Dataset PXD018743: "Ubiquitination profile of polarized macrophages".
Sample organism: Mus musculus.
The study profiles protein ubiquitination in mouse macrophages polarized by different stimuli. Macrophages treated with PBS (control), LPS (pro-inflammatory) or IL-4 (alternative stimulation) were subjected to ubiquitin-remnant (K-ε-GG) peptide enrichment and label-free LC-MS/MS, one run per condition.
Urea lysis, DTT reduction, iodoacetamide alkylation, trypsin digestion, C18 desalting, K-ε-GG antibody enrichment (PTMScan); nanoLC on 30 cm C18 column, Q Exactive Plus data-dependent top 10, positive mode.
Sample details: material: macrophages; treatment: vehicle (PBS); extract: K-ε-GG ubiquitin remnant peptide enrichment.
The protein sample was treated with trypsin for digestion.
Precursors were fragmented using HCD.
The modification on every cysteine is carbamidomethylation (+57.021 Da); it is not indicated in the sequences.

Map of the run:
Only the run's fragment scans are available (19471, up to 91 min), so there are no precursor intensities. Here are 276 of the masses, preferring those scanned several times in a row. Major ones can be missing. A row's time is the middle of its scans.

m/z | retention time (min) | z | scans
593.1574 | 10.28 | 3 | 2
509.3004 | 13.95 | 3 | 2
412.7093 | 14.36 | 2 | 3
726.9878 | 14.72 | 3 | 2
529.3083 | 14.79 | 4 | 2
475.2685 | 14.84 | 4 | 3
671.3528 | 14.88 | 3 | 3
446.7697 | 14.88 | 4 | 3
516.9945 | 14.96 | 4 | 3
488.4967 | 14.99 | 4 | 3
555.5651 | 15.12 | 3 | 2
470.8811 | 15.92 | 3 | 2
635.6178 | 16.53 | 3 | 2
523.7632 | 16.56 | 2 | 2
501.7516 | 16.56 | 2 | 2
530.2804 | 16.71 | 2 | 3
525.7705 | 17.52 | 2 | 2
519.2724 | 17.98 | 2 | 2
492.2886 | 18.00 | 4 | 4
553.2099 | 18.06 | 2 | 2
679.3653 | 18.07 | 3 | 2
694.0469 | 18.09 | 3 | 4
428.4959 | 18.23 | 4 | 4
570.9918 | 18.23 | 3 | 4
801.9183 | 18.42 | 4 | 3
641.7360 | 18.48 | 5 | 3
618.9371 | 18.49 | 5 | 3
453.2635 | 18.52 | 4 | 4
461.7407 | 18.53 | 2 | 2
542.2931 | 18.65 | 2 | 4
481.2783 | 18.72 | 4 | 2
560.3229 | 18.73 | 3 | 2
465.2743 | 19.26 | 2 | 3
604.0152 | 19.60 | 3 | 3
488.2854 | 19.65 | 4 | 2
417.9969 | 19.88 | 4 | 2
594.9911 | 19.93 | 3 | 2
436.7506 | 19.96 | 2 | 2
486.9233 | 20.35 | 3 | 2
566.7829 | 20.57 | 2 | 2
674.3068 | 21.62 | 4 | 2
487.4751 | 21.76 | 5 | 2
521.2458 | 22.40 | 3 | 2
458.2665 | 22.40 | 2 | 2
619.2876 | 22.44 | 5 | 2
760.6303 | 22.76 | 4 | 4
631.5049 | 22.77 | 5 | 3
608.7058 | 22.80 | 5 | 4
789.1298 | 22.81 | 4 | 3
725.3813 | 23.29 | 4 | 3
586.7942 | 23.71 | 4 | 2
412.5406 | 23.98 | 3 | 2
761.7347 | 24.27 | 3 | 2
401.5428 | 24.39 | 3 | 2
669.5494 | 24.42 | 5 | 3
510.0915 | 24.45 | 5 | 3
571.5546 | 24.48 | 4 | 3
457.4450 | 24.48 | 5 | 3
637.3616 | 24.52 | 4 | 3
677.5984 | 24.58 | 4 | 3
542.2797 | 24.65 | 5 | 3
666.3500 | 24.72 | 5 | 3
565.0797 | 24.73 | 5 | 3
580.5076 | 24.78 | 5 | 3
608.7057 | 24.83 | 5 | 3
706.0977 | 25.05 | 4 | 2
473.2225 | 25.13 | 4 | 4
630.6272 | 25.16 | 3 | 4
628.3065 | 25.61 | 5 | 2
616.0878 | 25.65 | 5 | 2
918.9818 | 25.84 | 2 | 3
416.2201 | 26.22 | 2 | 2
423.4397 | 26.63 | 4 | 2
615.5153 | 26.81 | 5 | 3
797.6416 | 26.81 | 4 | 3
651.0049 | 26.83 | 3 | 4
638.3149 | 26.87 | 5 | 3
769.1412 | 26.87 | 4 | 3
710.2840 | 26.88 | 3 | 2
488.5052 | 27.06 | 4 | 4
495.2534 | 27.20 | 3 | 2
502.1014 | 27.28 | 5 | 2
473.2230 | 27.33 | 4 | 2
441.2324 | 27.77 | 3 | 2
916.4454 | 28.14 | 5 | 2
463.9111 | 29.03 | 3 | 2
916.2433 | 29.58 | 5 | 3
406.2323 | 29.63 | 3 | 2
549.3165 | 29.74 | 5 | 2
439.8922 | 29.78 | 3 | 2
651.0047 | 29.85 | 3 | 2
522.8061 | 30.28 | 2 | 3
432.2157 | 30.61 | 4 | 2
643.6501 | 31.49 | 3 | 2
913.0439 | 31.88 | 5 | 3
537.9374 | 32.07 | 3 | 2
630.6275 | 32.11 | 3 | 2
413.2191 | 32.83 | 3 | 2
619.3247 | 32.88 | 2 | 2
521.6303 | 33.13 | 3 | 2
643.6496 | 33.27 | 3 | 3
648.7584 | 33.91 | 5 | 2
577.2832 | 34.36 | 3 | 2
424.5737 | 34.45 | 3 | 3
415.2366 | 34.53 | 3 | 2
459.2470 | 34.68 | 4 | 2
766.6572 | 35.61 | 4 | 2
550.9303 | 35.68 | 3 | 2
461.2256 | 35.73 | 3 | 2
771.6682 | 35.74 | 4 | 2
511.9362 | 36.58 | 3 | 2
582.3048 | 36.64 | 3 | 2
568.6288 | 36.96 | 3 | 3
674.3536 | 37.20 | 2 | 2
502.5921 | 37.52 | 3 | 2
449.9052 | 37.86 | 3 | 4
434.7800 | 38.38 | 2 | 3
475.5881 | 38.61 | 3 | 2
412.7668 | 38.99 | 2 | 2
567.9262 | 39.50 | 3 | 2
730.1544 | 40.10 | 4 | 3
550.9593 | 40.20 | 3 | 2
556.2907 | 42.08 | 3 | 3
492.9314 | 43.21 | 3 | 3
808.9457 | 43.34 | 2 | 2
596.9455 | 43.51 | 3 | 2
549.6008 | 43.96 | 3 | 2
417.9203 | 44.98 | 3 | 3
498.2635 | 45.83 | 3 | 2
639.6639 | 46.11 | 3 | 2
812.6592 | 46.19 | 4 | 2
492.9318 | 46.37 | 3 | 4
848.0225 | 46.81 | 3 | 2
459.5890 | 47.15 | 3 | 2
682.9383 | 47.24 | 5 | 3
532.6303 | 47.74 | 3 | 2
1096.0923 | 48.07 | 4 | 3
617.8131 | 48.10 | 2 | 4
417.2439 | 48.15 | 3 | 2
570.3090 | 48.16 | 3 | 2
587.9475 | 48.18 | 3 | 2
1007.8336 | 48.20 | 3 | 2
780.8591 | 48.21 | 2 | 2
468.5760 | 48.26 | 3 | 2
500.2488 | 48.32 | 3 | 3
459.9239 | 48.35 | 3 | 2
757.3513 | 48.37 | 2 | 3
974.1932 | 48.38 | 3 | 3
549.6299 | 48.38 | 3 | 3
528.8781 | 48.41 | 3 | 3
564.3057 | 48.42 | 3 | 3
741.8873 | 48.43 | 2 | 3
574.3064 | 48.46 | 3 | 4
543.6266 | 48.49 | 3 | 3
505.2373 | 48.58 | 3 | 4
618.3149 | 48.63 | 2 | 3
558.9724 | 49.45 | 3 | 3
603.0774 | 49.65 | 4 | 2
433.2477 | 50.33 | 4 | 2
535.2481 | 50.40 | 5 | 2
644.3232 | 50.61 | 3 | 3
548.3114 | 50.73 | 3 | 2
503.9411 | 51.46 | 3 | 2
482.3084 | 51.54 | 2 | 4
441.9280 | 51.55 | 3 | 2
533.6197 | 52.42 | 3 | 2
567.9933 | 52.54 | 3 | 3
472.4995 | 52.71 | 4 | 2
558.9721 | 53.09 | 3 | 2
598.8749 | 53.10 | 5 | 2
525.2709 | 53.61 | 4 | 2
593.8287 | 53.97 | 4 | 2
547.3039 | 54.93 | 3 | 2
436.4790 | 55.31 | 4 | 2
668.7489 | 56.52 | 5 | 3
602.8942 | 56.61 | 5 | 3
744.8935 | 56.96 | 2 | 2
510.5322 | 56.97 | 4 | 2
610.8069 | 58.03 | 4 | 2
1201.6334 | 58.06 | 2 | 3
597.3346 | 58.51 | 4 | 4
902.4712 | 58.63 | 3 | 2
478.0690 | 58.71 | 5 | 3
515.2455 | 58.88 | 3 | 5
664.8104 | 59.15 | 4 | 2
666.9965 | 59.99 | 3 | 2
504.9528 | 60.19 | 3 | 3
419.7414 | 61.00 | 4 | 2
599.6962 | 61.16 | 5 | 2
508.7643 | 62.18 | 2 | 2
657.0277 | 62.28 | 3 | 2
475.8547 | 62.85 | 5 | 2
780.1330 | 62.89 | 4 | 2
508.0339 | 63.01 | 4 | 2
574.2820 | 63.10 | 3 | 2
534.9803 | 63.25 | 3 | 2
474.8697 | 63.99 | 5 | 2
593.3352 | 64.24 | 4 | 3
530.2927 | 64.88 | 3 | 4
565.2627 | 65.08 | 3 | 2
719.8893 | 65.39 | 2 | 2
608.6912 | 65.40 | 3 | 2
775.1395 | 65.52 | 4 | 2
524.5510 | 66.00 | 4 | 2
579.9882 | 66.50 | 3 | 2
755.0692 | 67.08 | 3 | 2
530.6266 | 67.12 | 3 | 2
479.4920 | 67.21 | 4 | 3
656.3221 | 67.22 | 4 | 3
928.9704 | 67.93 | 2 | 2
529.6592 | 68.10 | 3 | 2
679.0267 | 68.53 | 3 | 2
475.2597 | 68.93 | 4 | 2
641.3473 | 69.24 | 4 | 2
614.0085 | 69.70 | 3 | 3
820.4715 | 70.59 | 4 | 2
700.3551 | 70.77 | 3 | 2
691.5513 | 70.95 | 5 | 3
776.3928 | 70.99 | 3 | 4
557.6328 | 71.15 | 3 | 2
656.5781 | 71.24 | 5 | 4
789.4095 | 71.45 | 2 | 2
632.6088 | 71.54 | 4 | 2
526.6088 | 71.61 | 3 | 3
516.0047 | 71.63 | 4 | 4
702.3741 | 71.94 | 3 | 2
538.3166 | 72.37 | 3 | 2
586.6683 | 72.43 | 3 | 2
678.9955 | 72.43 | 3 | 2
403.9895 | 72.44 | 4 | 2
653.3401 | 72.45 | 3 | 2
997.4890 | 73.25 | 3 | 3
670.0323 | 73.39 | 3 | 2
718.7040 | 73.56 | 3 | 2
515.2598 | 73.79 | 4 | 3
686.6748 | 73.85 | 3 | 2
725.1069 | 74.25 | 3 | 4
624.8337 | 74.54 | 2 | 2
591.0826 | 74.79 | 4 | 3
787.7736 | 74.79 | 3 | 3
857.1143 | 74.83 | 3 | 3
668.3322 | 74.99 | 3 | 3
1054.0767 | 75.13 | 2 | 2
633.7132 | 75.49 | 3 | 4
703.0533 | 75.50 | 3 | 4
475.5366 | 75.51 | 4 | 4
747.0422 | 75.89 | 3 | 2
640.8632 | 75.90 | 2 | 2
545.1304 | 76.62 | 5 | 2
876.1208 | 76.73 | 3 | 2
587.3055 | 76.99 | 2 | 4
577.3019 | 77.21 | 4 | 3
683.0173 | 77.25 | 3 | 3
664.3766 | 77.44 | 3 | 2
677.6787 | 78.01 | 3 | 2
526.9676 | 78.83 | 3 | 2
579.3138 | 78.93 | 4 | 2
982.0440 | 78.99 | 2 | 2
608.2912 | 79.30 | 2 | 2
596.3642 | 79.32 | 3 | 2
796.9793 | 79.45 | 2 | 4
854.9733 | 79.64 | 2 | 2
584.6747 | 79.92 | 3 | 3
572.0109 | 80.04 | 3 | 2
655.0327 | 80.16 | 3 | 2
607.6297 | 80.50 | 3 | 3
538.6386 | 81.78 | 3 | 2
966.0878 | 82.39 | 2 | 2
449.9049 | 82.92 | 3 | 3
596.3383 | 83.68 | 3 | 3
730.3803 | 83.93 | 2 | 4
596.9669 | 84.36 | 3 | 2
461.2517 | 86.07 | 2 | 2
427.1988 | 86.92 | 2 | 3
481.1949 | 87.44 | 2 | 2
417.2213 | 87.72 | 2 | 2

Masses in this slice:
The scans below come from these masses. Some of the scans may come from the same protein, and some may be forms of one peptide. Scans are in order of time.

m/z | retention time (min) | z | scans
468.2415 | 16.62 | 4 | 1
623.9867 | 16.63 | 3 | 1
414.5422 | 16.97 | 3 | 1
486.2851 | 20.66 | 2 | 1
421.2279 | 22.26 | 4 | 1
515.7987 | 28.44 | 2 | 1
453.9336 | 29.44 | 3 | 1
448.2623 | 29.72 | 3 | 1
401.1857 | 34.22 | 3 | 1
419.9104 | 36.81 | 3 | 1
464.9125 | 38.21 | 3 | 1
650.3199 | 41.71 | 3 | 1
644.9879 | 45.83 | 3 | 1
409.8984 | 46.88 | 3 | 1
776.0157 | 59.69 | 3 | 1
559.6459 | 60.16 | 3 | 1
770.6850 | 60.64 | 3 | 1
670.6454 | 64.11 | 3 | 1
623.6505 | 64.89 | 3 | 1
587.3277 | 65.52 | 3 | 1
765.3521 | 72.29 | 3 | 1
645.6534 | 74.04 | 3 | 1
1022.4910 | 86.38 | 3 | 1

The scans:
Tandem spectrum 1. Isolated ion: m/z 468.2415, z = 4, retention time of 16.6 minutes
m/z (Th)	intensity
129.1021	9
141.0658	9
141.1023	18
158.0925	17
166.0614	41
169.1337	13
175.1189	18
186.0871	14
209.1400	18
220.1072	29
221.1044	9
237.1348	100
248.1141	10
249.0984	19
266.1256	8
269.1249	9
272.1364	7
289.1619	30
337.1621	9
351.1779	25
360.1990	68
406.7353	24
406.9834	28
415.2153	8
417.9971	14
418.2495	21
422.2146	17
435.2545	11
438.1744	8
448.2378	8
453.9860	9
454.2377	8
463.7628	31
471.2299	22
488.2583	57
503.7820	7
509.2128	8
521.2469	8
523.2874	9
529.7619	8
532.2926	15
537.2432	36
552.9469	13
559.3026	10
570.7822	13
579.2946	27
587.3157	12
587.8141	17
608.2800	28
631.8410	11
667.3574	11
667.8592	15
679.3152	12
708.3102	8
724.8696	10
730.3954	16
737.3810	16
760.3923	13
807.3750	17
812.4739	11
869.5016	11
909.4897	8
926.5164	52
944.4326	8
Matched peaks: y1-NH3 = 158.0925, y1 = 175.1189, internal NA = 186.0871, a2 = 209.1400, b2 = 237.1348, internal QH = 266.1256, b5^2 = 269.1249, y2-NH3 = 272.1364, y2 = 289.1619, internal AQH = 337.1621, b3 = 351.1779, y3 = 360.1990, b4 = 422.2146, internal HNAD = 438.1744, y7^2 = 463.7628, y4-NH3 = 471.2299, y4 = 488.2583, b10^2 = 521.2469, y8^2 = 532.2926, b5 = 537.2432, b11^2 = 570.7822, b6 = 608.2800, y10^2 = 631.8410, y11^2 = 667.3574, y11^2 13C = 667.8592, b7 = 679.3152, y12^2 = 724.8696, y5 = 730.3954, y13^2 = 760.3923, b8 = 807.3750, y7-NH3 = 909.4897, y7 = 926.5164, b9 = 944.4326
Rank 1: VHNADAAQHPVK(gg)QANR
How sure: high, 99%

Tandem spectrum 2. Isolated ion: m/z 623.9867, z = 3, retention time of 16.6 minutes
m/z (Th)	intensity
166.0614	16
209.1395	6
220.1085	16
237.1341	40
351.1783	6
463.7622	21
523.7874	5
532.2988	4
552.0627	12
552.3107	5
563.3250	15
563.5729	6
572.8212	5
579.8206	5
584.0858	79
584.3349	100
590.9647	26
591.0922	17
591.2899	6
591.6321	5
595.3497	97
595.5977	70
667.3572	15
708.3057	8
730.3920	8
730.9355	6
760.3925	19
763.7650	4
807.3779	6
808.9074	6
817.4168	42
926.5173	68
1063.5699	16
The same neutral mass as scan 1, at another charge and at about the same time. Shared peaks include scan 1's b3, b8, y5, y7, y7^2, y8^2, y11^2 and y13^2.
Matched peaks: a2 = 209.1395, b2 = 237.1341, b3 = 351.1783, y7^2 = 463.7622, y8-NH3^2 = 523.7874, y8^2 = 532.2988, y15^3 = 590.9647, y11^2 = 667.3572, y5 = 730.3920, y13^2 = 760.3925, b8 = 807.3779, y14-NH3^2 = 808.9074, y14^2 = 817.4168, y7 = 926.5173, y8 = 1063.5699
Rank 1: VHNADAAQHPVK(gg)QANR
How sure: fairly high, 90%

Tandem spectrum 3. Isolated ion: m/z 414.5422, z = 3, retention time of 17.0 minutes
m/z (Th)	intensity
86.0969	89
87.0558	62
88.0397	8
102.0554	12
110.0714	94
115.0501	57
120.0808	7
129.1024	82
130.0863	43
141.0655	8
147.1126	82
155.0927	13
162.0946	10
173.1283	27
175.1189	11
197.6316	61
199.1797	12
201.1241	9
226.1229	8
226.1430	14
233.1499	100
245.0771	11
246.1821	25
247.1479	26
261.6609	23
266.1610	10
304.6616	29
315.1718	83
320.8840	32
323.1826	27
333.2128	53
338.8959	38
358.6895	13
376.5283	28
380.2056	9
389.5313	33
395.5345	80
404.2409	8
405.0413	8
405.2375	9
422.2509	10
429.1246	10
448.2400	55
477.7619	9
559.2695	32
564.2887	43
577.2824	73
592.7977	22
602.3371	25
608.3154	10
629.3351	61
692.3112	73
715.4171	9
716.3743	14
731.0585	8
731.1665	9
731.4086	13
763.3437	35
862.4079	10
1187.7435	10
Matched peaks: imm. D = 88.0397, imm. E = 102.0554, imm. H = 110.0714, y1-H2O = 129.1024, y1-NH3 = 130.0863, y1 = 147.1126, y2 = 246.1821, y3 = 333.2128, b2 = 380.2056, y4 = 448.2400, y5-H2O = 559.2695, y5 = 577.2824, y6 = 692.3112, y7 = 763.3437, y8 = 862.4079
Rank 1: HK(gg)VADEDSVK
How sure: high, 99%

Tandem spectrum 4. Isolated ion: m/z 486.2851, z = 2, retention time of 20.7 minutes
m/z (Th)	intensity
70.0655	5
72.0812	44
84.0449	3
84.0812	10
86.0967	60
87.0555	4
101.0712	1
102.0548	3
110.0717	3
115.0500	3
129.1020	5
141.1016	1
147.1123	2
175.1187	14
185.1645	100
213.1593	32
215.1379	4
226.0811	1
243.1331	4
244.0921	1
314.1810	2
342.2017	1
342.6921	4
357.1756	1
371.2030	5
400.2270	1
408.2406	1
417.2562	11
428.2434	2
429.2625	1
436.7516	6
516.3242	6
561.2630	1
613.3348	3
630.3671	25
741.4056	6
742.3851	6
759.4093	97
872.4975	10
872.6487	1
Matched peaks: imm. V = 72.0812, imm. E-H2O = 84.0449, imm. L/I = 86.0967, imm. N = 87.0555, imm. E = 102.0548, y1 = 175.1187, a2 = 185.1645, b2 = 213.1593, internal IE-CO = 215.1379, internal EN-H2O = 226.0811, internal IE = 243.1331, internal EN = 244.0921, b3 = 342.2017, internal IEN = 357.1756, y5-H2O^2 = 371.2030, y2-NH3 = 400.2270, y2 = 417.2562, y6^2 = 436.7516, y3 = 516.3242, y4-NH3 = 613.3348, y4 = 630.3671, y5-H2O = 741.4056, y5-NH3 = 742.3851, y5 = 759.4093, y6 = 872.4975
Rank 1: VIENVK(gg)R
How sure: high, 99%

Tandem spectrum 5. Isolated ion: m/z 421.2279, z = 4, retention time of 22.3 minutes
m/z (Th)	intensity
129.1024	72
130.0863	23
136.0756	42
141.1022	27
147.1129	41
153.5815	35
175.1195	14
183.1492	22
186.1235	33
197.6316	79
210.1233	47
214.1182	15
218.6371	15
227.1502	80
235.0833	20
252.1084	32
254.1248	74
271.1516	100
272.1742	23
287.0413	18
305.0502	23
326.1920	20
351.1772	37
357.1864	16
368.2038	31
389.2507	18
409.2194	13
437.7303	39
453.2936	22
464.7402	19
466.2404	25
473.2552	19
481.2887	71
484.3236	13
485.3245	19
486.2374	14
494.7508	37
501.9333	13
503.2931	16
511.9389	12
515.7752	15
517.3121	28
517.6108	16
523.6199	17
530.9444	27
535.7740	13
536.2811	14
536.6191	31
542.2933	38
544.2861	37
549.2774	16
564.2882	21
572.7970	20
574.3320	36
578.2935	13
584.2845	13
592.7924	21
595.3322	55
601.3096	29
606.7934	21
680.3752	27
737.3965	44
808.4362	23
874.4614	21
Matched peaks: y1-H2O = 129.1024, y1-NH3 = 130.0863, imm. Y = 136.0756, y1 = 147.1129, internal NV-CO = 186.1235, internal NV = 214.1182, internal NH = 252.1084, b2-NH3 = 254.1248, b2 = 271.1516, b3-NH3 = 351.1772, internal NK(gg) = 357.1864, b3 = 368.2038, y2 = 389.2507, y6^2 = 437.7303, a4 = 453.2936, b8-NH3^2 = 464.7402, b8^2 = 473.2552, b4 = 481.2887, y7-NH3^2 = 486.2374, y7^2 = 494.7508, y3 = 503.2931, y8-NH3^2 = 535.7740, y8^2 = 544.2861, y4 = 574.3320, y9-NH3^2 = 592.7924, b5 = 595.3322, y9^2 = 601.3096, y5 = 737.3965, b7 = 808.4362, y6 = 874.4614
Rank 1: NRPINVNHYANK(gg)K
How sure: high, 99%

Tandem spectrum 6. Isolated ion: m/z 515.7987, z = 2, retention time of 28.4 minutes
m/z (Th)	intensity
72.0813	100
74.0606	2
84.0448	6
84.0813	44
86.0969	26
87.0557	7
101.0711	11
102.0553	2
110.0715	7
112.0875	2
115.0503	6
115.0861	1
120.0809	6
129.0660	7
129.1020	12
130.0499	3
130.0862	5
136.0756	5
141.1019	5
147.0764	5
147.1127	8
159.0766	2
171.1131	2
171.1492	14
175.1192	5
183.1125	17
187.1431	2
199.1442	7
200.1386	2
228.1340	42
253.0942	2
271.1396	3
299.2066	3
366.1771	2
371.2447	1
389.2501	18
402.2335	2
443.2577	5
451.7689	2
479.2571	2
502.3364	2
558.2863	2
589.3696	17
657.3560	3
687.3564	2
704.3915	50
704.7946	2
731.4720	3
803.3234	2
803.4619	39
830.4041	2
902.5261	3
Matched peaks: imm. V = 72.0813, imm. K-NH3 = 84.0813, imm. L/I = 86.0969, a2 = 101.0711, b2 = 129.0660, y1-H2O = 129.1020, y1-NH3 = 130.0862, y1 = 147.1127, internal AV = 171.1131, internal VV-CO = 171.1492, internal VV = 199.1442, a3 = 200.1386, b3 = 228.1340, y2 = 389.2501, y6^2 = 402.2335, y7-NH3^2 = 443.2577, y7^2 = 451.7689, y3 = 502.3364, internal DSLK(gg) = 558.2863, y4 = 589.3696, y5 = 704.3915, y6 = 803.4619, y7 = 902.5261
Rank 1: GAVVDSLK(gg)K
How sure: high, 99%

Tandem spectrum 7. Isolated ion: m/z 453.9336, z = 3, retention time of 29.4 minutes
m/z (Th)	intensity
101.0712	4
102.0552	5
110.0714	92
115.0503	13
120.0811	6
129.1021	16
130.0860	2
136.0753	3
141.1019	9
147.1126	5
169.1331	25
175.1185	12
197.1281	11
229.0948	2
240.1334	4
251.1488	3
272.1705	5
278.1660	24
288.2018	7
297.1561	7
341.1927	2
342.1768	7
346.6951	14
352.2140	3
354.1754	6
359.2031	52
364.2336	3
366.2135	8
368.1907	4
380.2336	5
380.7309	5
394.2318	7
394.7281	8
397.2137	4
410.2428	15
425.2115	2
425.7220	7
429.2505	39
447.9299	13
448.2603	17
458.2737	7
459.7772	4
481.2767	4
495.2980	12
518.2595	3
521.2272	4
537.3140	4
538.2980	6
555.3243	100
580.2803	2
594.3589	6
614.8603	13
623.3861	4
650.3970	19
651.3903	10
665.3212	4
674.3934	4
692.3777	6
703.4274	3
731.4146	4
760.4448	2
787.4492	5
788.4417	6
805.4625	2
Matched peaks: a1 = 101.0712, imm. H = 110.0714, internal PV-CO = 169.1331, y1 = 175.1185, internal PV = 197.1281, internal LH = 251.1488, b4^2 = 278.1660, y3-H2O = 341.1927, y3-NH3 = 342.1768, y6^2 = 346.6951, b2-NH3 = 354.1754, y3 = 359.2031, internal LLH = 364.2336, b6-H2O^2 = 394.2318, b6-NH3^2 = 394.7281, b3-NH3 = 425.2115, prec-H2O^3 = 447.9299, prec-NH3^3 = 448.2603, y4 = 458.2737, y8^2 = 459.7772, y9^2 = 495.2980, b4-H2O = 537.3140, b4-NH3 = 538.2980, b4 = 555.3243, b5-H2O = 650.3970, y6 = 692.3777, b6-H2O = 787.4492, b6-NH3 = 788.4417, b6 = 805.4625
Rank 1: QK(gg)ALLHPVPSR
How sure: high, 99%

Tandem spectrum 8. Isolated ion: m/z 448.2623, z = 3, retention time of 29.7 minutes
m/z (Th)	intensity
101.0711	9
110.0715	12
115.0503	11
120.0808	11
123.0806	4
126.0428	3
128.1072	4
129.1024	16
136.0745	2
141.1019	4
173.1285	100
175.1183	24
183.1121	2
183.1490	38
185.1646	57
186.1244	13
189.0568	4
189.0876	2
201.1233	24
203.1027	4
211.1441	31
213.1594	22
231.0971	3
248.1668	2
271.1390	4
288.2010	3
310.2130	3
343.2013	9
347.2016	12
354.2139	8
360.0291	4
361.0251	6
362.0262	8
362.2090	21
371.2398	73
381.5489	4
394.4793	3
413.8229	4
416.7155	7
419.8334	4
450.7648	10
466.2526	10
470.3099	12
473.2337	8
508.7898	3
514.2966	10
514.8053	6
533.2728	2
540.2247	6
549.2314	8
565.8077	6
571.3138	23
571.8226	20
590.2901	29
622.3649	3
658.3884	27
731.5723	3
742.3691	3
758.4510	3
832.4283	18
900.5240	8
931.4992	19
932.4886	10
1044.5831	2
Matched peaks: y1 = 175.1183, a2 = 185.1646, y3^2 = 186.1244, b2 = 213.1594, b5^2 = 343.2013, y3-NH3 = 354.2139, y3 = 371.2398, y7^2 = 450.7648, y4 = 470.3099, internal TEK(gg) = 473.2337, y9^2 = 565.8077, y6 = 658.3884, y7 = 900.5240
Rank 1: IVTEK(gg)STVPVR
How sure: high, 98%

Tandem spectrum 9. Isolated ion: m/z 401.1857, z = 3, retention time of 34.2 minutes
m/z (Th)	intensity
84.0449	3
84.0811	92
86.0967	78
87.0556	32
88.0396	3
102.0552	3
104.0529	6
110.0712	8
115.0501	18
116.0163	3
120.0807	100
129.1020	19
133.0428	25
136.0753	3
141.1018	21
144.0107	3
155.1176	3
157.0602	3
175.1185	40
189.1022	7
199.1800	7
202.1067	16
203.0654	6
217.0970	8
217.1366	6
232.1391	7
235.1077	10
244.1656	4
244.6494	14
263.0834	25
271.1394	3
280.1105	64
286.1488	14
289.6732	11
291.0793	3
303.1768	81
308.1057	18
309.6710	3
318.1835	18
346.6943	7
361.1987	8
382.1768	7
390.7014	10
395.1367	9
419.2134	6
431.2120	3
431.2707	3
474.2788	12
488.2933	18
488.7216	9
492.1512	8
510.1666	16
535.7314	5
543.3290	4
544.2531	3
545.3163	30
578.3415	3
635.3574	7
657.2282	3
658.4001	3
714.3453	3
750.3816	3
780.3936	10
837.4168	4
Matched peaks: imm. Q-NH3 = 84.0449, imm. D = 88.0396, imm. F = 120.0807, a1 = 133.0428, y1 = 175.1185, internal SD = 203.0654, internal FS-H2O = 217.0970, internal FS = 235.1077, a2 = 280.1105, y2-NH3 = 286.1488, y2 = 303.1768, b2 = 308.1057, y4^2 = 346.6943, b3 = 395.1367, b4-H2O = 492.1512, b4 = 510.1666, y3 = 545.3163, b5 = 657.2282
Rank 1: CFSDFK(gg)QR
How sure: high, 99%

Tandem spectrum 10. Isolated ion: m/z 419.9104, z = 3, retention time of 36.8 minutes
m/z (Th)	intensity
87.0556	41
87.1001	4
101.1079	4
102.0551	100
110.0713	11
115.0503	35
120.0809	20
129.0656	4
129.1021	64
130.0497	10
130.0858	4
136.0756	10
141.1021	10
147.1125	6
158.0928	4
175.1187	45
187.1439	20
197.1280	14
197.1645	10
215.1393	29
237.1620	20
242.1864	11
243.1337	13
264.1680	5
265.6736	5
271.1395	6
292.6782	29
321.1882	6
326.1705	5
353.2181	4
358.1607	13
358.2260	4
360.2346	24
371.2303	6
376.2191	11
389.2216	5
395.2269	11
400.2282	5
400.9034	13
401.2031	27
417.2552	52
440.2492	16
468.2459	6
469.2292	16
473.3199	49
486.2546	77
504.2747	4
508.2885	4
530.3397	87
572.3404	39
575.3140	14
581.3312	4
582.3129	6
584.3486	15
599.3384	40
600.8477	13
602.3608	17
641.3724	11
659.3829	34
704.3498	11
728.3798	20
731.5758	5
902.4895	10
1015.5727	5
Matched peaks: a1 = 101.1079, imm. E = 102.0551, y1-NH3 = 158.0928, y1 = 175.1187, b2 = 242.1864, y3^2 = 265.6736, y4-H2O^2 = 321.1882, b3-H2O = 353.2181, internal LED = 358.1607, b3 = 371.2303, y2-NH3 = 400.2282, y2 = 417.2552, b4-H2O = 468.2459, b4-NH3 = 469.2292, b4 = 486.2546, y3 = 530.3397, b5-H2O = 581.3312, b5-NH3 = 582.3129, b5 = 599.3384, y4-H2O = 641.3724, y4 = 659.3829, b6 = 728.3798
Rank 1: KLEDLELK(gg)R
How sure: high, 99%

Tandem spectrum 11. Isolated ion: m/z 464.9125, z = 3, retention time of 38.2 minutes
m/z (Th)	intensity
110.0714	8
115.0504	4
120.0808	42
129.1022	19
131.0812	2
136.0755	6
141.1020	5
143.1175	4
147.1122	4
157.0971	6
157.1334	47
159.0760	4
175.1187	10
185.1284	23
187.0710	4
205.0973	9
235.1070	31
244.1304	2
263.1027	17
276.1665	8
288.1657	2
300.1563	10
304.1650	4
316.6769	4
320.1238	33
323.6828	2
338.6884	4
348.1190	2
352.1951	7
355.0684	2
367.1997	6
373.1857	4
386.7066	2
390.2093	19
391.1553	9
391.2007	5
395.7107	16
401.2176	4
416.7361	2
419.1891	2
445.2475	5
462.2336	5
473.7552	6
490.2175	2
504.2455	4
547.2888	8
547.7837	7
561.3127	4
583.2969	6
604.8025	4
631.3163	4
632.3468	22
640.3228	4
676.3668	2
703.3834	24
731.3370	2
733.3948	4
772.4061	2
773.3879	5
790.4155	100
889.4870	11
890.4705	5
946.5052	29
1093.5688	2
Matched peaks: imm. F = 120.0808, internal GV-CO = 129.1022, internal SA-CO = 131.0812, internal GV = 157.0971, a2 = 157.1334, internal SA = 159.0760, y1 = 175.1187, b2 = 185.1284, internal AD = 187.0710, internal FG = 205.0973, internal DF-CO = 235.1070, internal GVS = 244.1304, internal DF = 263.1027, y2 = 276.1665, b3 = 300.1563, internal FGV = 304.1650, y4^2 = 316.6769, internal DFG = 320.1238, y5^2 = 352.1951, y3-NH3 = 373.1857, y6-H2O^2 = 386.7066, y3 = 390.2093, y6^2 = 395.7107, internal DFGV = 419.1891, y7^2 = 445.2475, y8^2 = 473.7552, b5 = 504.2455, y9^2 = 547.2888, y10^2 = 604.8025, y11-H2O^2 = 631.3163, y4 = 632.3468, y11^2 = 640.3228, y5 = 703.3834, y6-H2O = 772.4061, y6-NH3 = 773.3879, y6 = 790.4155, y7 = 889.4870, y8 = 946.5052, y9 = 1093.5688
Rank 1: LADFGVSAK(gg)NTR
How sure: high, 99%

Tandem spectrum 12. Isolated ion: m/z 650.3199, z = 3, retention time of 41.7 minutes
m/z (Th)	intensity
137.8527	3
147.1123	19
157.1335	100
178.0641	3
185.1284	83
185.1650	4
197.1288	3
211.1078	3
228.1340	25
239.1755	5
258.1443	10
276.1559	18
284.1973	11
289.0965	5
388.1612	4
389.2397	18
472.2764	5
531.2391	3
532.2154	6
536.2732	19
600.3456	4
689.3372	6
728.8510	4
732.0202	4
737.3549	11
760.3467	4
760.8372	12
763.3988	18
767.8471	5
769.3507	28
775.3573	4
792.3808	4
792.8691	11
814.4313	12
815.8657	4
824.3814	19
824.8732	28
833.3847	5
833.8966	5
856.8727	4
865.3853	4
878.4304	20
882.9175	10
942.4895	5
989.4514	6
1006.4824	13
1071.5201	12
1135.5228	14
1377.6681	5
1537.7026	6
Matched peaks: y1 = 147.1123, a2 = 157.1335, b2 = 185.1284, internal VQ = 228.1340, y2-H2O = 258.1443, y2 = 276.1559, b3 = 284.1973, internal QC = 289.0965, y3 = 389.2397, y4-CH4SO = 472.2764, internal CK(gg)E = 532.2154, y4 = 536.2732, y10^2 = 689.3372, y11-CH4SO^2 = 737.3549, y11-H2O^2 = 760.3467, y11-NH3^2 = 760.8372, y6 = 763.3988, y11^2 = 769.3507, b6 = 814.4313, y12-H2O^2 = 824.3814, y12-NH3^2 = 824.8732, y12^2 = 833.3847, y7 = 878.4304, y13^2 = 882.9175, y8-CH4SO = 942.4895, y8-NH3 = 989.4514, y8 = 1006.4824, b8 = 1071.5201, y9 = 1135.5228, y10 = 1377.6681, y11 = 1537.7026
Rank 1: ALVQCK(gg)EQDNLM(ox)LEK
How sure: high, 99%

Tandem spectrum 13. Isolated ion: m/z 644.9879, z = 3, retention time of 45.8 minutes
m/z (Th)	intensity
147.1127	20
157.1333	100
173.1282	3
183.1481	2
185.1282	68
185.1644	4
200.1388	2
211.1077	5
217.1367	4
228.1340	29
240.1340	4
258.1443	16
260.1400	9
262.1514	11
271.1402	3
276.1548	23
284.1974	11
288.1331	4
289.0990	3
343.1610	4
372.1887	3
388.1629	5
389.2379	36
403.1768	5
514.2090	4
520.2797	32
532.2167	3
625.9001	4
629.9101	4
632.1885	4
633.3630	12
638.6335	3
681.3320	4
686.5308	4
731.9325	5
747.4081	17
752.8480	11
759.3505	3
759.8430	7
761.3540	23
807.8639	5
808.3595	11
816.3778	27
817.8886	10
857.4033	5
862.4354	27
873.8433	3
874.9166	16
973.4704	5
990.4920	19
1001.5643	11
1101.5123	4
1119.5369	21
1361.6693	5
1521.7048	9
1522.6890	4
Relative to scan 12, the neutral mass is about 16.00 Da lighter. Shared peaks include that scan's b2, b3, y1, y2 and y3. Moved by the same mass: that scan's y4 to 520.2797, y6 to 747.4081, y7 to 862.4354, y8 to 990.4920, y9 to 1119.5369.
Matched peaks: y1 = 147.1127, a2 = 157.1333, b2 = 185.1282, internal VQ-CO = 200.1388, internal VQ = 228.1340, y2-H2O = 258.1443, y2 = 276.1548, b3 = 284.1974, internal DNL = 343.1610, internal K(gg)E = 372.1887, internal VQC = 388.1629, y3 = 389.2379, internal CK(gg) = 403.1768, internal CK(gg)E-H2O = 514.2090, y4 = 520.2797, internal CK(gg)E = 532.2167, y5 = 633.3630, y10^2 = 681.3320, y6 = 747.4081, y11-NH3^2 = 752.8480, y11^2 = 761.3540, y12-H2O^2 = 816.3778, y7 = 862.4354, y13^2 = 874.9166, y8-NH3 = 973.4704, y8 = 990.4920, y9-H2O = 1101.5123, y9 = 1119.5369, y10 = 1361.6693, y11 = 1521.7048
Rank 1: ALVQCK(gg)EQDNLMLEK
How sure: high, 99%

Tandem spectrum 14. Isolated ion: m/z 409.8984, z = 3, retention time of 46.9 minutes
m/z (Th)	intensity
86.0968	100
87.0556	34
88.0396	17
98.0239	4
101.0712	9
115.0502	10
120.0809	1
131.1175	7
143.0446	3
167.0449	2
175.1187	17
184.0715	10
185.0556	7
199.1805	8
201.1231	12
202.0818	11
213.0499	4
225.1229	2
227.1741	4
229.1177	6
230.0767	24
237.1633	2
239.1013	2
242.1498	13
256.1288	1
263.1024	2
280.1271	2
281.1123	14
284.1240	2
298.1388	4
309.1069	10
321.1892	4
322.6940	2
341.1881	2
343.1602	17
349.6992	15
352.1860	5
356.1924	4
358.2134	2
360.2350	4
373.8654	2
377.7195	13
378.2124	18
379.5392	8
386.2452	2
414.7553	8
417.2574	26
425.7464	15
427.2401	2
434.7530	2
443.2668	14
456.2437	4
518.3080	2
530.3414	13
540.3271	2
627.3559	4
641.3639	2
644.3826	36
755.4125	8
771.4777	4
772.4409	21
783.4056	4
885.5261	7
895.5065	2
Matched peaks: imm. L/I = 86.0968, a1 = 87.0556, imm. D = 88.0396, imm. Q = 101.0712, y1 = 175.1187, internal IL-CO = 199.1805, internal DI-CO = 201.1231, a2 = 202.0818, b2-NH3 = 213.0499, internal IL = 227.1741, internal DI = 229.1177, b2 = 230.0767, internal LQ = 242.1498, y4^2 = 322.6940, b3 = 343.1602, internal LQN = 356.1924, y5-NH3^2 = 378.2124, y2 = 417.2574, y6-NH3^2 = 434.7530, y6^2 = 443.2668, b4 = 456.2437, y3 = 530.3414, y4-NH3 = 627.3559, y4 = 644.3826, y5-NH3 = 755.4125, y5 = 772.4409, y6 = 885.5261
Rank 1: NDILQNLK(gg)R
How sure: high, 99%

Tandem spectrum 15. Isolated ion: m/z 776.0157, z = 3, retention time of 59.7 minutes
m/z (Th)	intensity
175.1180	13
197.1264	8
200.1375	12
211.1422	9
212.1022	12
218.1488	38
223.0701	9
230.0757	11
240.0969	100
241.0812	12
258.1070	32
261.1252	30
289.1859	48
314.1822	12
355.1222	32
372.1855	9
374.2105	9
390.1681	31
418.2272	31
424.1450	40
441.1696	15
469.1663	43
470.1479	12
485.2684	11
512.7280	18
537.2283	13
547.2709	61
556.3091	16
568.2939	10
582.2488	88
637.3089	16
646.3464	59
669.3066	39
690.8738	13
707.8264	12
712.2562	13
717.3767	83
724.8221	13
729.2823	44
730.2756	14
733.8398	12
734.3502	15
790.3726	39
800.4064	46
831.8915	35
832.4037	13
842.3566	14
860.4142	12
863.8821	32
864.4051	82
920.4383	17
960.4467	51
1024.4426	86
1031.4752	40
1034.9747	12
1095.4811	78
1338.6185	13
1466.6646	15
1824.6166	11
Matched peaks: y2-H2O = 200.1375, y2 = 218.1488, internal DN = 230.0757, b2-H2O = 240.0969, b2-NH3 = 241.0812, b2 = 258.1070, internal LM(ox) = 261.1252, y3 = 289.1859, internal K(gg)A = 314.1822, b3-H2O = 355.1222, internal EK(gg) = 372.1855, internal LM(ox)L = 374.2105, internal M(ox)LE = 390.1681, y4 = 418.2272, b4-H2O = 469.1663, b4-NH3 = 470.1479, internal LEK(gg) = 485.2684, y9^2 = 512.7280, y5 = 547.2709, internal LEK(gg)A = 556.3091, b5-H2O = 582.2488, y11-CH4SO^2 = 637.3089, y6 = 646.3464, y11^2 = 669.3066, y7 = 717.3767, y12-H2O^2 = 724.8221, b6-H2O = 729.2823, b6-NH3 = 730.2756, y12^2 = 733.8398, y13^2 = 790.3726, y14-CH4SO^2 = 831.8915, b7-H2O = 842.3566, y14^2 = 863.8821, y8 = 864.4051, y15^2 = 920.4383, y9-CH4SO = 960.4467, y9 = 1024.4426, y10-CH4SO = 1031.4752, y17^2 = 1034.9747, y10 = 1095.4811, y12 = 1466.6646
Rank 1: EQDNLM(ox)LEK(gg)ACM(ox)AVEEAAK
How sure: high, 99%

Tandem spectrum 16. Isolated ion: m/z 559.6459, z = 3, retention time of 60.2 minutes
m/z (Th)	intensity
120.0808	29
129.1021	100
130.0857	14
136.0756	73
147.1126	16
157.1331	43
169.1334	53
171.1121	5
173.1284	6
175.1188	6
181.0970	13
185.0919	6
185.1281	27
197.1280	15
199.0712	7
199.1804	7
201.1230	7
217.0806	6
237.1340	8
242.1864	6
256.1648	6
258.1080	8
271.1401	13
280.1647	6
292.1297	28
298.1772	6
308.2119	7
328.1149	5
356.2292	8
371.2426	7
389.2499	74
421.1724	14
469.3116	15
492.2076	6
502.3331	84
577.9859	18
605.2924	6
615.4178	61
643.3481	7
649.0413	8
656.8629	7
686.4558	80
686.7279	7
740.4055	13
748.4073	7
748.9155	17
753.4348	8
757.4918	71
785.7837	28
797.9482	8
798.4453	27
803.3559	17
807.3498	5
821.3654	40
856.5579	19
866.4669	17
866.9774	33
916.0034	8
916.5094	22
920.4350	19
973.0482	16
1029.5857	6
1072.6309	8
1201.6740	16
Matched peaks: y1-H2O = 129.1021, y1-NH3 = 130.0857, imm. Y = 136.0756, y1 = 147.1126, a2 = 157.1331, internal VA = 171.1121, b2 = 185.1281, internal ES-H2O = 199.0712, internal ES = 217.0806, internal AAL = 256.1648, internal QE = 258.1080, internal YQ = 292.1297, y4^2 = 308.2119, internal LK(gg) = 356.2292, y2 = 389.2499, internal YQE = 421.1724, internal LLK(gg) = 469.3116, internal AYQE = 492.2076, y3 = 502.3331, b5 = 605.2924, y4 = 615.4178, y11-NH3^2 = 656.8629, y5 = 686.4558, y6 = 757.4918, b7-H2O = 803.3559, b7 = 821.3654, y7 = 856.5579, b8 = 920.4350, y9 = 1072.6309, y10 = 1201.6740
Rank 1: LAYQESEVAALLK(gg)K
How sure: high, 99%

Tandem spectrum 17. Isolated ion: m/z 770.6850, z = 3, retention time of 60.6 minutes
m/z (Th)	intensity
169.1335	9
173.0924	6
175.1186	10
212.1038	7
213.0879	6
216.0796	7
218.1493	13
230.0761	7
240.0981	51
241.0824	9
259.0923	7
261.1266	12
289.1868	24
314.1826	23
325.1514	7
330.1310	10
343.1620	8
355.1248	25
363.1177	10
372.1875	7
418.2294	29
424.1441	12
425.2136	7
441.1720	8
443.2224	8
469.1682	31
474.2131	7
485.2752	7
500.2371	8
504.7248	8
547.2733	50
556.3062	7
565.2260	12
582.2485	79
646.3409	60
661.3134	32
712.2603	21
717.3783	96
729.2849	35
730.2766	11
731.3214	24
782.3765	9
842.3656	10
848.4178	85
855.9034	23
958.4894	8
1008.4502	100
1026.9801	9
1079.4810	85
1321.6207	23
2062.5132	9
Relative to scan 15, this peptide measures about 15.99 Da lighter. Shared peaks include that scan's y2, y3, y4, y5, y6 and y7. Shifted by that mass, divided by the ion's charge: that scan's y8 to 848.4178, y9 to 1008.4502, y9^2 to 504.7248, y10 to 1079.4810, y11^2 to 661.3134.
Matched peaks: y2 = 218.1493, internal DN = 230.0761, b2-H2O = 240.0981, b2-NH3 = 241.0824, internal EE = 259.0923, internal LM(ox) = 261.1266, y3 = 289.1868, internal K(gg)A = 314.1826, internal EEA = 330.1310, internal DNL = 343.1620, b3-H2O = 355.1248, internal ACM = 363.1177, internal EK(gg) = 372.1875, y4 = 418.2294, internal EK(gg)A-H2O = 425.2136, internal EK(gg)A = 443.2224, b4-H2O = 469.1682, internal K(gg)AC = 474.2131, internal LEK(gg) = 485.2752, y9^2 = 504.7248, y5 = 547.2733, internal LEK(gg)A = 556.3062, b5-H2O = 582.2485, y6 = 646.3409, y11^2 = 661.3134, y7 = 717.3783, b6-H2O = 729.2849, b6-NH3 = 730.2766, y13^2 = 782.3765, b7-H2O = 842.3656, y8 = 848.4178, y14^2 = 855.9034, y9 = 1008.4502, y17^2 = 1026.9801, y10 = 1079.4810, y11 = 1321.6207
Rank 1: EQDNLM(ox)LEK(gg)ACMAVEEAAK
How sure: high, 99%

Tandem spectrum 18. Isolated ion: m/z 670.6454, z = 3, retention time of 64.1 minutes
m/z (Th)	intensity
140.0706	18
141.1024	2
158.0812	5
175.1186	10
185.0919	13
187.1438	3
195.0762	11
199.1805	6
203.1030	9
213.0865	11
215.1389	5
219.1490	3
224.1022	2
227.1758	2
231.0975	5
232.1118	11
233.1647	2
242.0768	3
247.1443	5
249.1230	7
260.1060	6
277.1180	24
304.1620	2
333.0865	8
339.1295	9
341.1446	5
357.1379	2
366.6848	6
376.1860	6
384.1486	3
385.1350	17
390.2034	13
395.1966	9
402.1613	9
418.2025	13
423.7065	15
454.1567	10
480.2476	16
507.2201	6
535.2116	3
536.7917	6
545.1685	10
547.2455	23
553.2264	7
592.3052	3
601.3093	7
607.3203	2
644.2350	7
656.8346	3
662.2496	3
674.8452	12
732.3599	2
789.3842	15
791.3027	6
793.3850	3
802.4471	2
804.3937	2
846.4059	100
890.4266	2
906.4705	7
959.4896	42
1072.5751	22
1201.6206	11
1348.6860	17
Matched peaks: y1 = 175.1186, internal LL-CO = 199.1805, a2 = 203.1030, b2-H2O = 213.0865, internal VF-CO = 219.1490, internal LL = 227.1758, b2 = 231.0975, internal CV-CO = 232.1118, internal VF = 247.1443, internal FE-CO = 249.1230, internal CV = 260.1060, internal FE = 277.1180, y2 = 304.1620, internal GDC = 333.0865, internal VFE = 376.1860, b4-H2O = 385.1350, internal FEL = 390.2034, y5^2 = 395.1966, y3 = 418.2025, y6^2 = 423.7065, y7^2 = 480.2476, y8^2 = 536.7917, b5-H2O = 545.1685, y4 = 547.2455, y9-H2O^2 = 592.3052, y9^2 = 601.3093, b6-H2O = 644.2350, b6 = 662.2496, y10^2 = 674.8452, y5 = 789.3842, b7-H2O = 791.3027, y12^2 = 804.3937, y6 = 846.4059, y14^2 = 890.4266, y7 = 959.4896, y8 = 1072.5751, y9 = 1201.6206, y10 = 1348.6860
Rank 1: ETGDCVFELLGK(gg)ENER
How sure: high, 99%

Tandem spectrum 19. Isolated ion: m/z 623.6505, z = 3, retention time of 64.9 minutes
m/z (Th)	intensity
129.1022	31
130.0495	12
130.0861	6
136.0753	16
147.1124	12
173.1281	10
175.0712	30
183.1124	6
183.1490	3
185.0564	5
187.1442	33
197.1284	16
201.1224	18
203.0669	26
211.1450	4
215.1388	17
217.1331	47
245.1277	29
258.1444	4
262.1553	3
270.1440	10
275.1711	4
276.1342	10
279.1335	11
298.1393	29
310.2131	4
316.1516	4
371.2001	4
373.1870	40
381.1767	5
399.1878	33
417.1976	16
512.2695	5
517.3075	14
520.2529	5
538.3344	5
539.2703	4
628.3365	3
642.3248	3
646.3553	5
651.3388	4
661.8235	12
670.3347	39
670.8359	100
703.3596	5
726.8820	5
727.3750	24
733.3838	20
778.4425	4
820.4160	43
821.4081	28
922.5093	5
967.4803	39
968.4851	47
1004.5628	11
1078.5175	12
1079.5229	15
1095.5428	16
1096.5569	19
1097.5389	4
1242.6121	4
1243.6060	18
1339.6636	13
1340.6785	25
Matched peaks: y1-H2O = 129.1022, y1-NH3 = 130.0861, y1 = 147.1124, a2 = 175.0712, b2-H2O = 185.0564, b2 = 203.0669, y2-NH3 = 258.1444, y2 = 275.1711, b3-H2O = 298.1393, b3 = 316.1516, internal PFQ = 373.1870, b4-H2O = 399.1878, b4 = 417.1976, b5-H2O = 512.2695, y3 = 517.3075, internal PFQF = 520.2529, y8-H2O^2 = 539.2703, y4-H2O = 628.3365, y4 = 646.3553, y10-NH3^2 = 661.8235, y10^2 = 670.3347, y11^2 = 726.8820, y5 = 733.3838, y6 = 820.4160, y7 = 967.4803, y7 13C = 968.4851, y8-NH3 = 1078.5175, y8-NH3 13C = 1079.5229, y8 = 1095.5428, y9 = 1242.6121, y10 = 1339.6636
Rank 1: DSLTLPFQFSSEK(gg)QK
How sure: high, 99%

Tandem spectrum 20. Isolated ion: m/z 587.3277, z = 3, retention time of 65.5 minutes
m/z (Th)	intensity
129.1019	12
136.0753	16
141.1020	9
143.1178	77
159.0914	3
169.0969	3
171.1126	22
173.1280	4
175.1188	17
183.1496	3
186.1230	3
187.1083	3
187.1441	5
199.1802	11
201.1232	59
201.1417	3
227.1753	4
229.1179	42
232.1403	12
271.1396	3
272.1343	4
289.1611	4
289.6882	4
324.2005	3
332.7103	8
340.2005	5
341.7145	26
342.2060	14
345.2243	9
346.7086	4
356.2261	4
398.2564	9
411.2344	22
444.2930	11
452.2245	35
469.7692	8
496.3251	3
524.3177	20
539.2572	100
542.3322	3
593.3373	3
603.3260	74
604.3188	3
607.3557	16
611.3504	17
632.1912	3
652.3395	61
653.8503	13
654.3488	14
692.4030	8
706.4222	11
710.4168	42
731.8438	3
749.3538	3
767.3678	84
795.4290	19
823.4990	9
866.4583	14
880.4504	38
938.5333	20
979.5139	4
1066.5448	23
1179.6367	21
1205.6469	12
Matched peaks: imm. Y = 136.0753, internal PA-CO = 141.1020, a2 = 143.1178, internal PA = 169.0969, b2 = 171.1126, internal LS-CO = 173.1280, y1 = 175.1188, internal SV = 187.1083, internal LS = 201.1232, internal LD = 229.1179, y2-NH3 = 272.1343, y2 = 289.1611, internal K(gg)L = 356.2261, internal PAK(gg) = 411.2344, y3 = 452.2245, internal LPAK(gg) = 524.3177, y4 = 539.2572, internal K(gg)LSV = 542.3322, internal PAK(gg)LS = 611.3504, y5 = 652.3395, internal PAK(gg)LSV = 710.4168, y6-H2O = 749.3538, y6 = 767.3678, y13^2 = 795.4290, y7 = 880.4504, y8 = 979.5139, y9 = 1066.5448, y10 = 1179.6367
Rank 1: GLPAK(gg)LSVLDLSYNR
How sure: high, 99%

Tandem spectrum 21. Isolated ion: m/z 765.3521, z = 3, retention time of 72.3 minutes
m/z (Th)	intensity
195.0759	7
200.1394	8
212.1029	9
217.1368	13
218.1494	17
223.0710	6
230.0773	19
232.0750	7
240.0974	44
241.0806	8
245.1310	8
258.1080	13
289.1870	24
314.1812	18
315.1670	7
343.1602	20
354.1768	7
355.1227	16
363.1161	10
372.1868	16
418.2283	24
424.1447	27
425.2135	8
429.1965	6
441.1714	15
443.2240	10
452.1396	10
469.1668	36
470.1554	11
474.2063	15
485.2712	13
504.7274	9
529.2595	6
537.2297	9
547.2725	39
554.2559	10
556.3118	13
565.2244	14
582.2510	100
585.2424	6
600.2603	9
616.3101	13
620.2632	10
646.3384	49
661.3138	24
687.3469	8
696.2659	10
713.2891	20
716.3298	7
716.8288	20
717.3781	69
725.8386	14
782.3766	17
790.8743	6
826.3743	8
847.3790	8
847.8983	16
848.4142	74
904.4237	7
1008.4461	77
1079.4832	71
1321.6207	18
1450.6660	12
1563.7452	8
Against scan 17, the neutral mass is about 16.00 Da lighter. Recurring here: that scan's y7, y8, y9, y9^2, y10, y11, y11^2 and y13^2. Moved by the same mass, divided by the ion's charge: that scan's y14^2 to 847.8983.
Matched peaks: y2-H2O = 200.1394, internal LM-CO = 217.1368, y2 = 218.1494, internal DN = 230.0773, internal AC = 232.0750, b2-H2O = 240.0974, b2-NH3 = 241.0806, internal LM = 245.1310, b2 = 258.1080, y3 = 289.1870, internal K(gg)A = 314.1812, internal DNL = 343.1602, internal EK(gg)-H2O = 354.1768, b3-H2O = 355.1227, internal ACM = 363.1161, internal EK(gg) = 372.1868, y4 = 418.2283, internal EK(gg)A-H2O = 425.2135, internal AVEE = 429.1965, internal EK(gg)A = 443.2240, b4-H2O = 469.1668, b4-NH3 = 470.1554, internal LEK(gg) = 485.2712, y9^2 = 504.7274, y5-H2O = 529.2595, y5 = 547.2725, internal LEK(gg)A = 556.3118, b5-H2O = 582.2510, b5 = 600.2603, internal MLEK(gg) = 616.3101, y6 = 646.3384, y11^2 = 661.3138, b6-H2O = 713.2891, y12-H2O^2 = 716.8288, y7 = 717.3781, y12^2 = 725.8386, y13^2 = 782.3766, b7-H2O = 826.3743, y14^2 = 847.8983, y8 = 848.4142, y9 = 1008.4461, y10 = 1079.4832, y11 = 1321.6207, y12 = 1450.6660, y13 = 1563.7452
Rank 1: EQDNLMLEK(gg)ACMAVEEAAK
How sure: high, 99%

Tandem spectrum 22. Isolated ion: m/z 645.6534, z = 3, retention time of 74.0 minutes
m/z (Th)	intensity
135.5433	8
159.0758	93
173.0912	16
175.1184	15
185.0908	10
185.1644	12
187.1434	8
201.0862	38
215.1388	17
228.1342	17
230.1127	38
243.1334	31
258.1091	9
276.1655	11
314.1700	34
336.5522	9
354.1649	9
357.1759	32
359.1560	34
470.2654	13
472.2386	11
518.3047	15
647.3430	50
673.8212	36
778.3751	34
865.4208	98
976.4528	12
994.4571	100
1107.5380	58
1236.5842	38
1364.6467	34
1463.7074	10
Matched peaks: b2 = 159.0758, internal AE-CO = 173.0912, y1 = 175.1184, internal AE = 201.0862, internal EI-CO = 215.1388, internal VQ = 228.1342, b3 = 230.1127, internal EI = 243.1334, internal QE = 258.1091, y2 = 276.1655, internal AEI = 314.1700, internal VQE = 357.1759, b4 = 359.1560, b5 = 472.2386, y3 = 518.3047, y4 = 647.3430, y10-H2O^2 = 673.8212, y5 = 778.3751, y6 = 865.4208, y7-H2O = 976.4528, y7 = 994.4571, y8 = 1107.5380, y9 = 1236.5842, y10 = 1364.6467, y11 = 1463.7074
Rank 1: SAAEIVQEIESMEK(gg)TR
How sure: high, 99%

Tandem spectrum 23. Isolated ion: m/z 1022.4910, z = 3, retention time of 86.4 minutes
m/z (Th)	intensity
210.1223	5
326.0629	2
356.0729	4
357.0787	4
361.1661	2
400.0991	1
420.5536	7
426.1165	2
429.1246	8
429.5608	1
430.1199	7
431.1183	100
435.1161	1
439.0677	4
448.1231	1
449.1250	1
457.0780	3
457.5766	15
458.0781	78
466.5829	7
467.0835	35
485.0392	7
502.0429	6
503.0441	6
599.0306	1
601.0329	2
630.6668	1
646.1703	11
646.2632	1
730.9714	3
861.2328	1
Matched peaks: no assignments
Rank 1: no reliable match

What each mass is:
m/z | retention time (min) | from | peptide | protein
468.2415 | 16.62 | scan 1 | VHNADAAQHPVK(gg)QANR | Rad18
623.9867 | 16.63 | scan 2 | VHNADAAQHPVK(gg)QANR | Rad18
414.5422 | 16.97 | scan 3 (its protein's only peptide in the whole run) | HK(gg)VADEDSVK | Tent4b (rests on one peptide)
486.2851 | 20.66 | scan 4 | VIENVK(gg)R | Zswim8
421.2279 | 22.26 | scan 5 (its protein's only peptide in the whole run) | NRPINVNHYANK(gg)K | Ninj1 (rests on one peptide)
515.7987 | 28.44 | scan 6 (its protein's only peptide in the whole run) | GAVVDSLK(gg)K | Ankrd16 (rests on one peptide)
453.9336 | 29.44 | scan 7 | QK(gg)ALLHPVPSR | Elp5
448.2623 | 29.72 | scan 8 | IVTEK(gg)STVPVR | Ugdh
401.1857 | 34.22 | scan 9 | CFSDFK(gg)QR | Pgm2l1
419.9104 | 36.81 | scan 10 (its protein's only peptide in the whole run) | KLEDLELK(gg)R | Ppp2r5e (rests on one peptide)
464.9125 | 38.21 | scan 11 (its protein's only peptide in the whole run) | LADFGVSAK(gg)NTR | Slk (rests on one peptide)
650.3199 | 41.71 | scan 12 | ALVQCK(gg)EQDNLM(ox)LEK | Zswim8
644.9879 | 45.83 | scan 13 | ALVQCK(gg)EQDNLMLEK | Zswim8
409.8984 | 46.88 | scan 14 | NDILQNLK(gg)R | Zswim8
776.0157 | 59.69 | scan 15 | EQDNLM(ox)LEK(gg)ACM(ox)AVEEAAK | Zswim8
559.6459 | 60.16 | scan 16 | LAYQESEVAALLK(gg)K | Zswim8
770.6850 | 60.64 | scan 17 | EQDNLM(ox)LEK(gg)ACMAVEEAAK | Zswim8
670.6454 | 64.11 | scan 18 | ETGDCVFELLGK(gg)ENER | Rad18
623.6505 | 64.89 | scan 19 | DSLTLPFQFSSEK(gg)QK | Elp5
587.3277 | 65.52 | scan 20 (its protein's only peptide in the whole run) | GLPAK(gg)LSVLDLSYNR | Cd14 (rests on one peptide)
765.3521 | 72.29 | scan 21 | EQDNLMLEK(gg)ACMAVEEAAK | Zswim8
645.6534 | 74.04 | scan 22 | SAAEIVQEIESMEK(gg)TR | Rad18
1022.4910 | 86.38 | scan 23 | unassigned | -

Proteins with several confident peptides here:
- Scans 1, 2, 18 and 22: 3 peptides of E3 ubiquitin-protein ligase RAD18 (Rad18, Q9QXK2). These scans cover residues 116-131, 140-155 and 296-311 of its 509 residues.
- Scans 4, 12, 13, 14, 15, 16, 17 and 21: 5 peptides of Zinc finger SWIM domain-containing protein 8 (Zswim8, Q3UHH1). These scans cover residues 455-461, 875-888, 1383-1407 and 1804-1812 of its 1832 residues.
- Scans 7 and 19: 2 peptides of Elongator complex protein 5 (Elp5, Q99L85). These scans cover residues 251-274 of its 300 residues.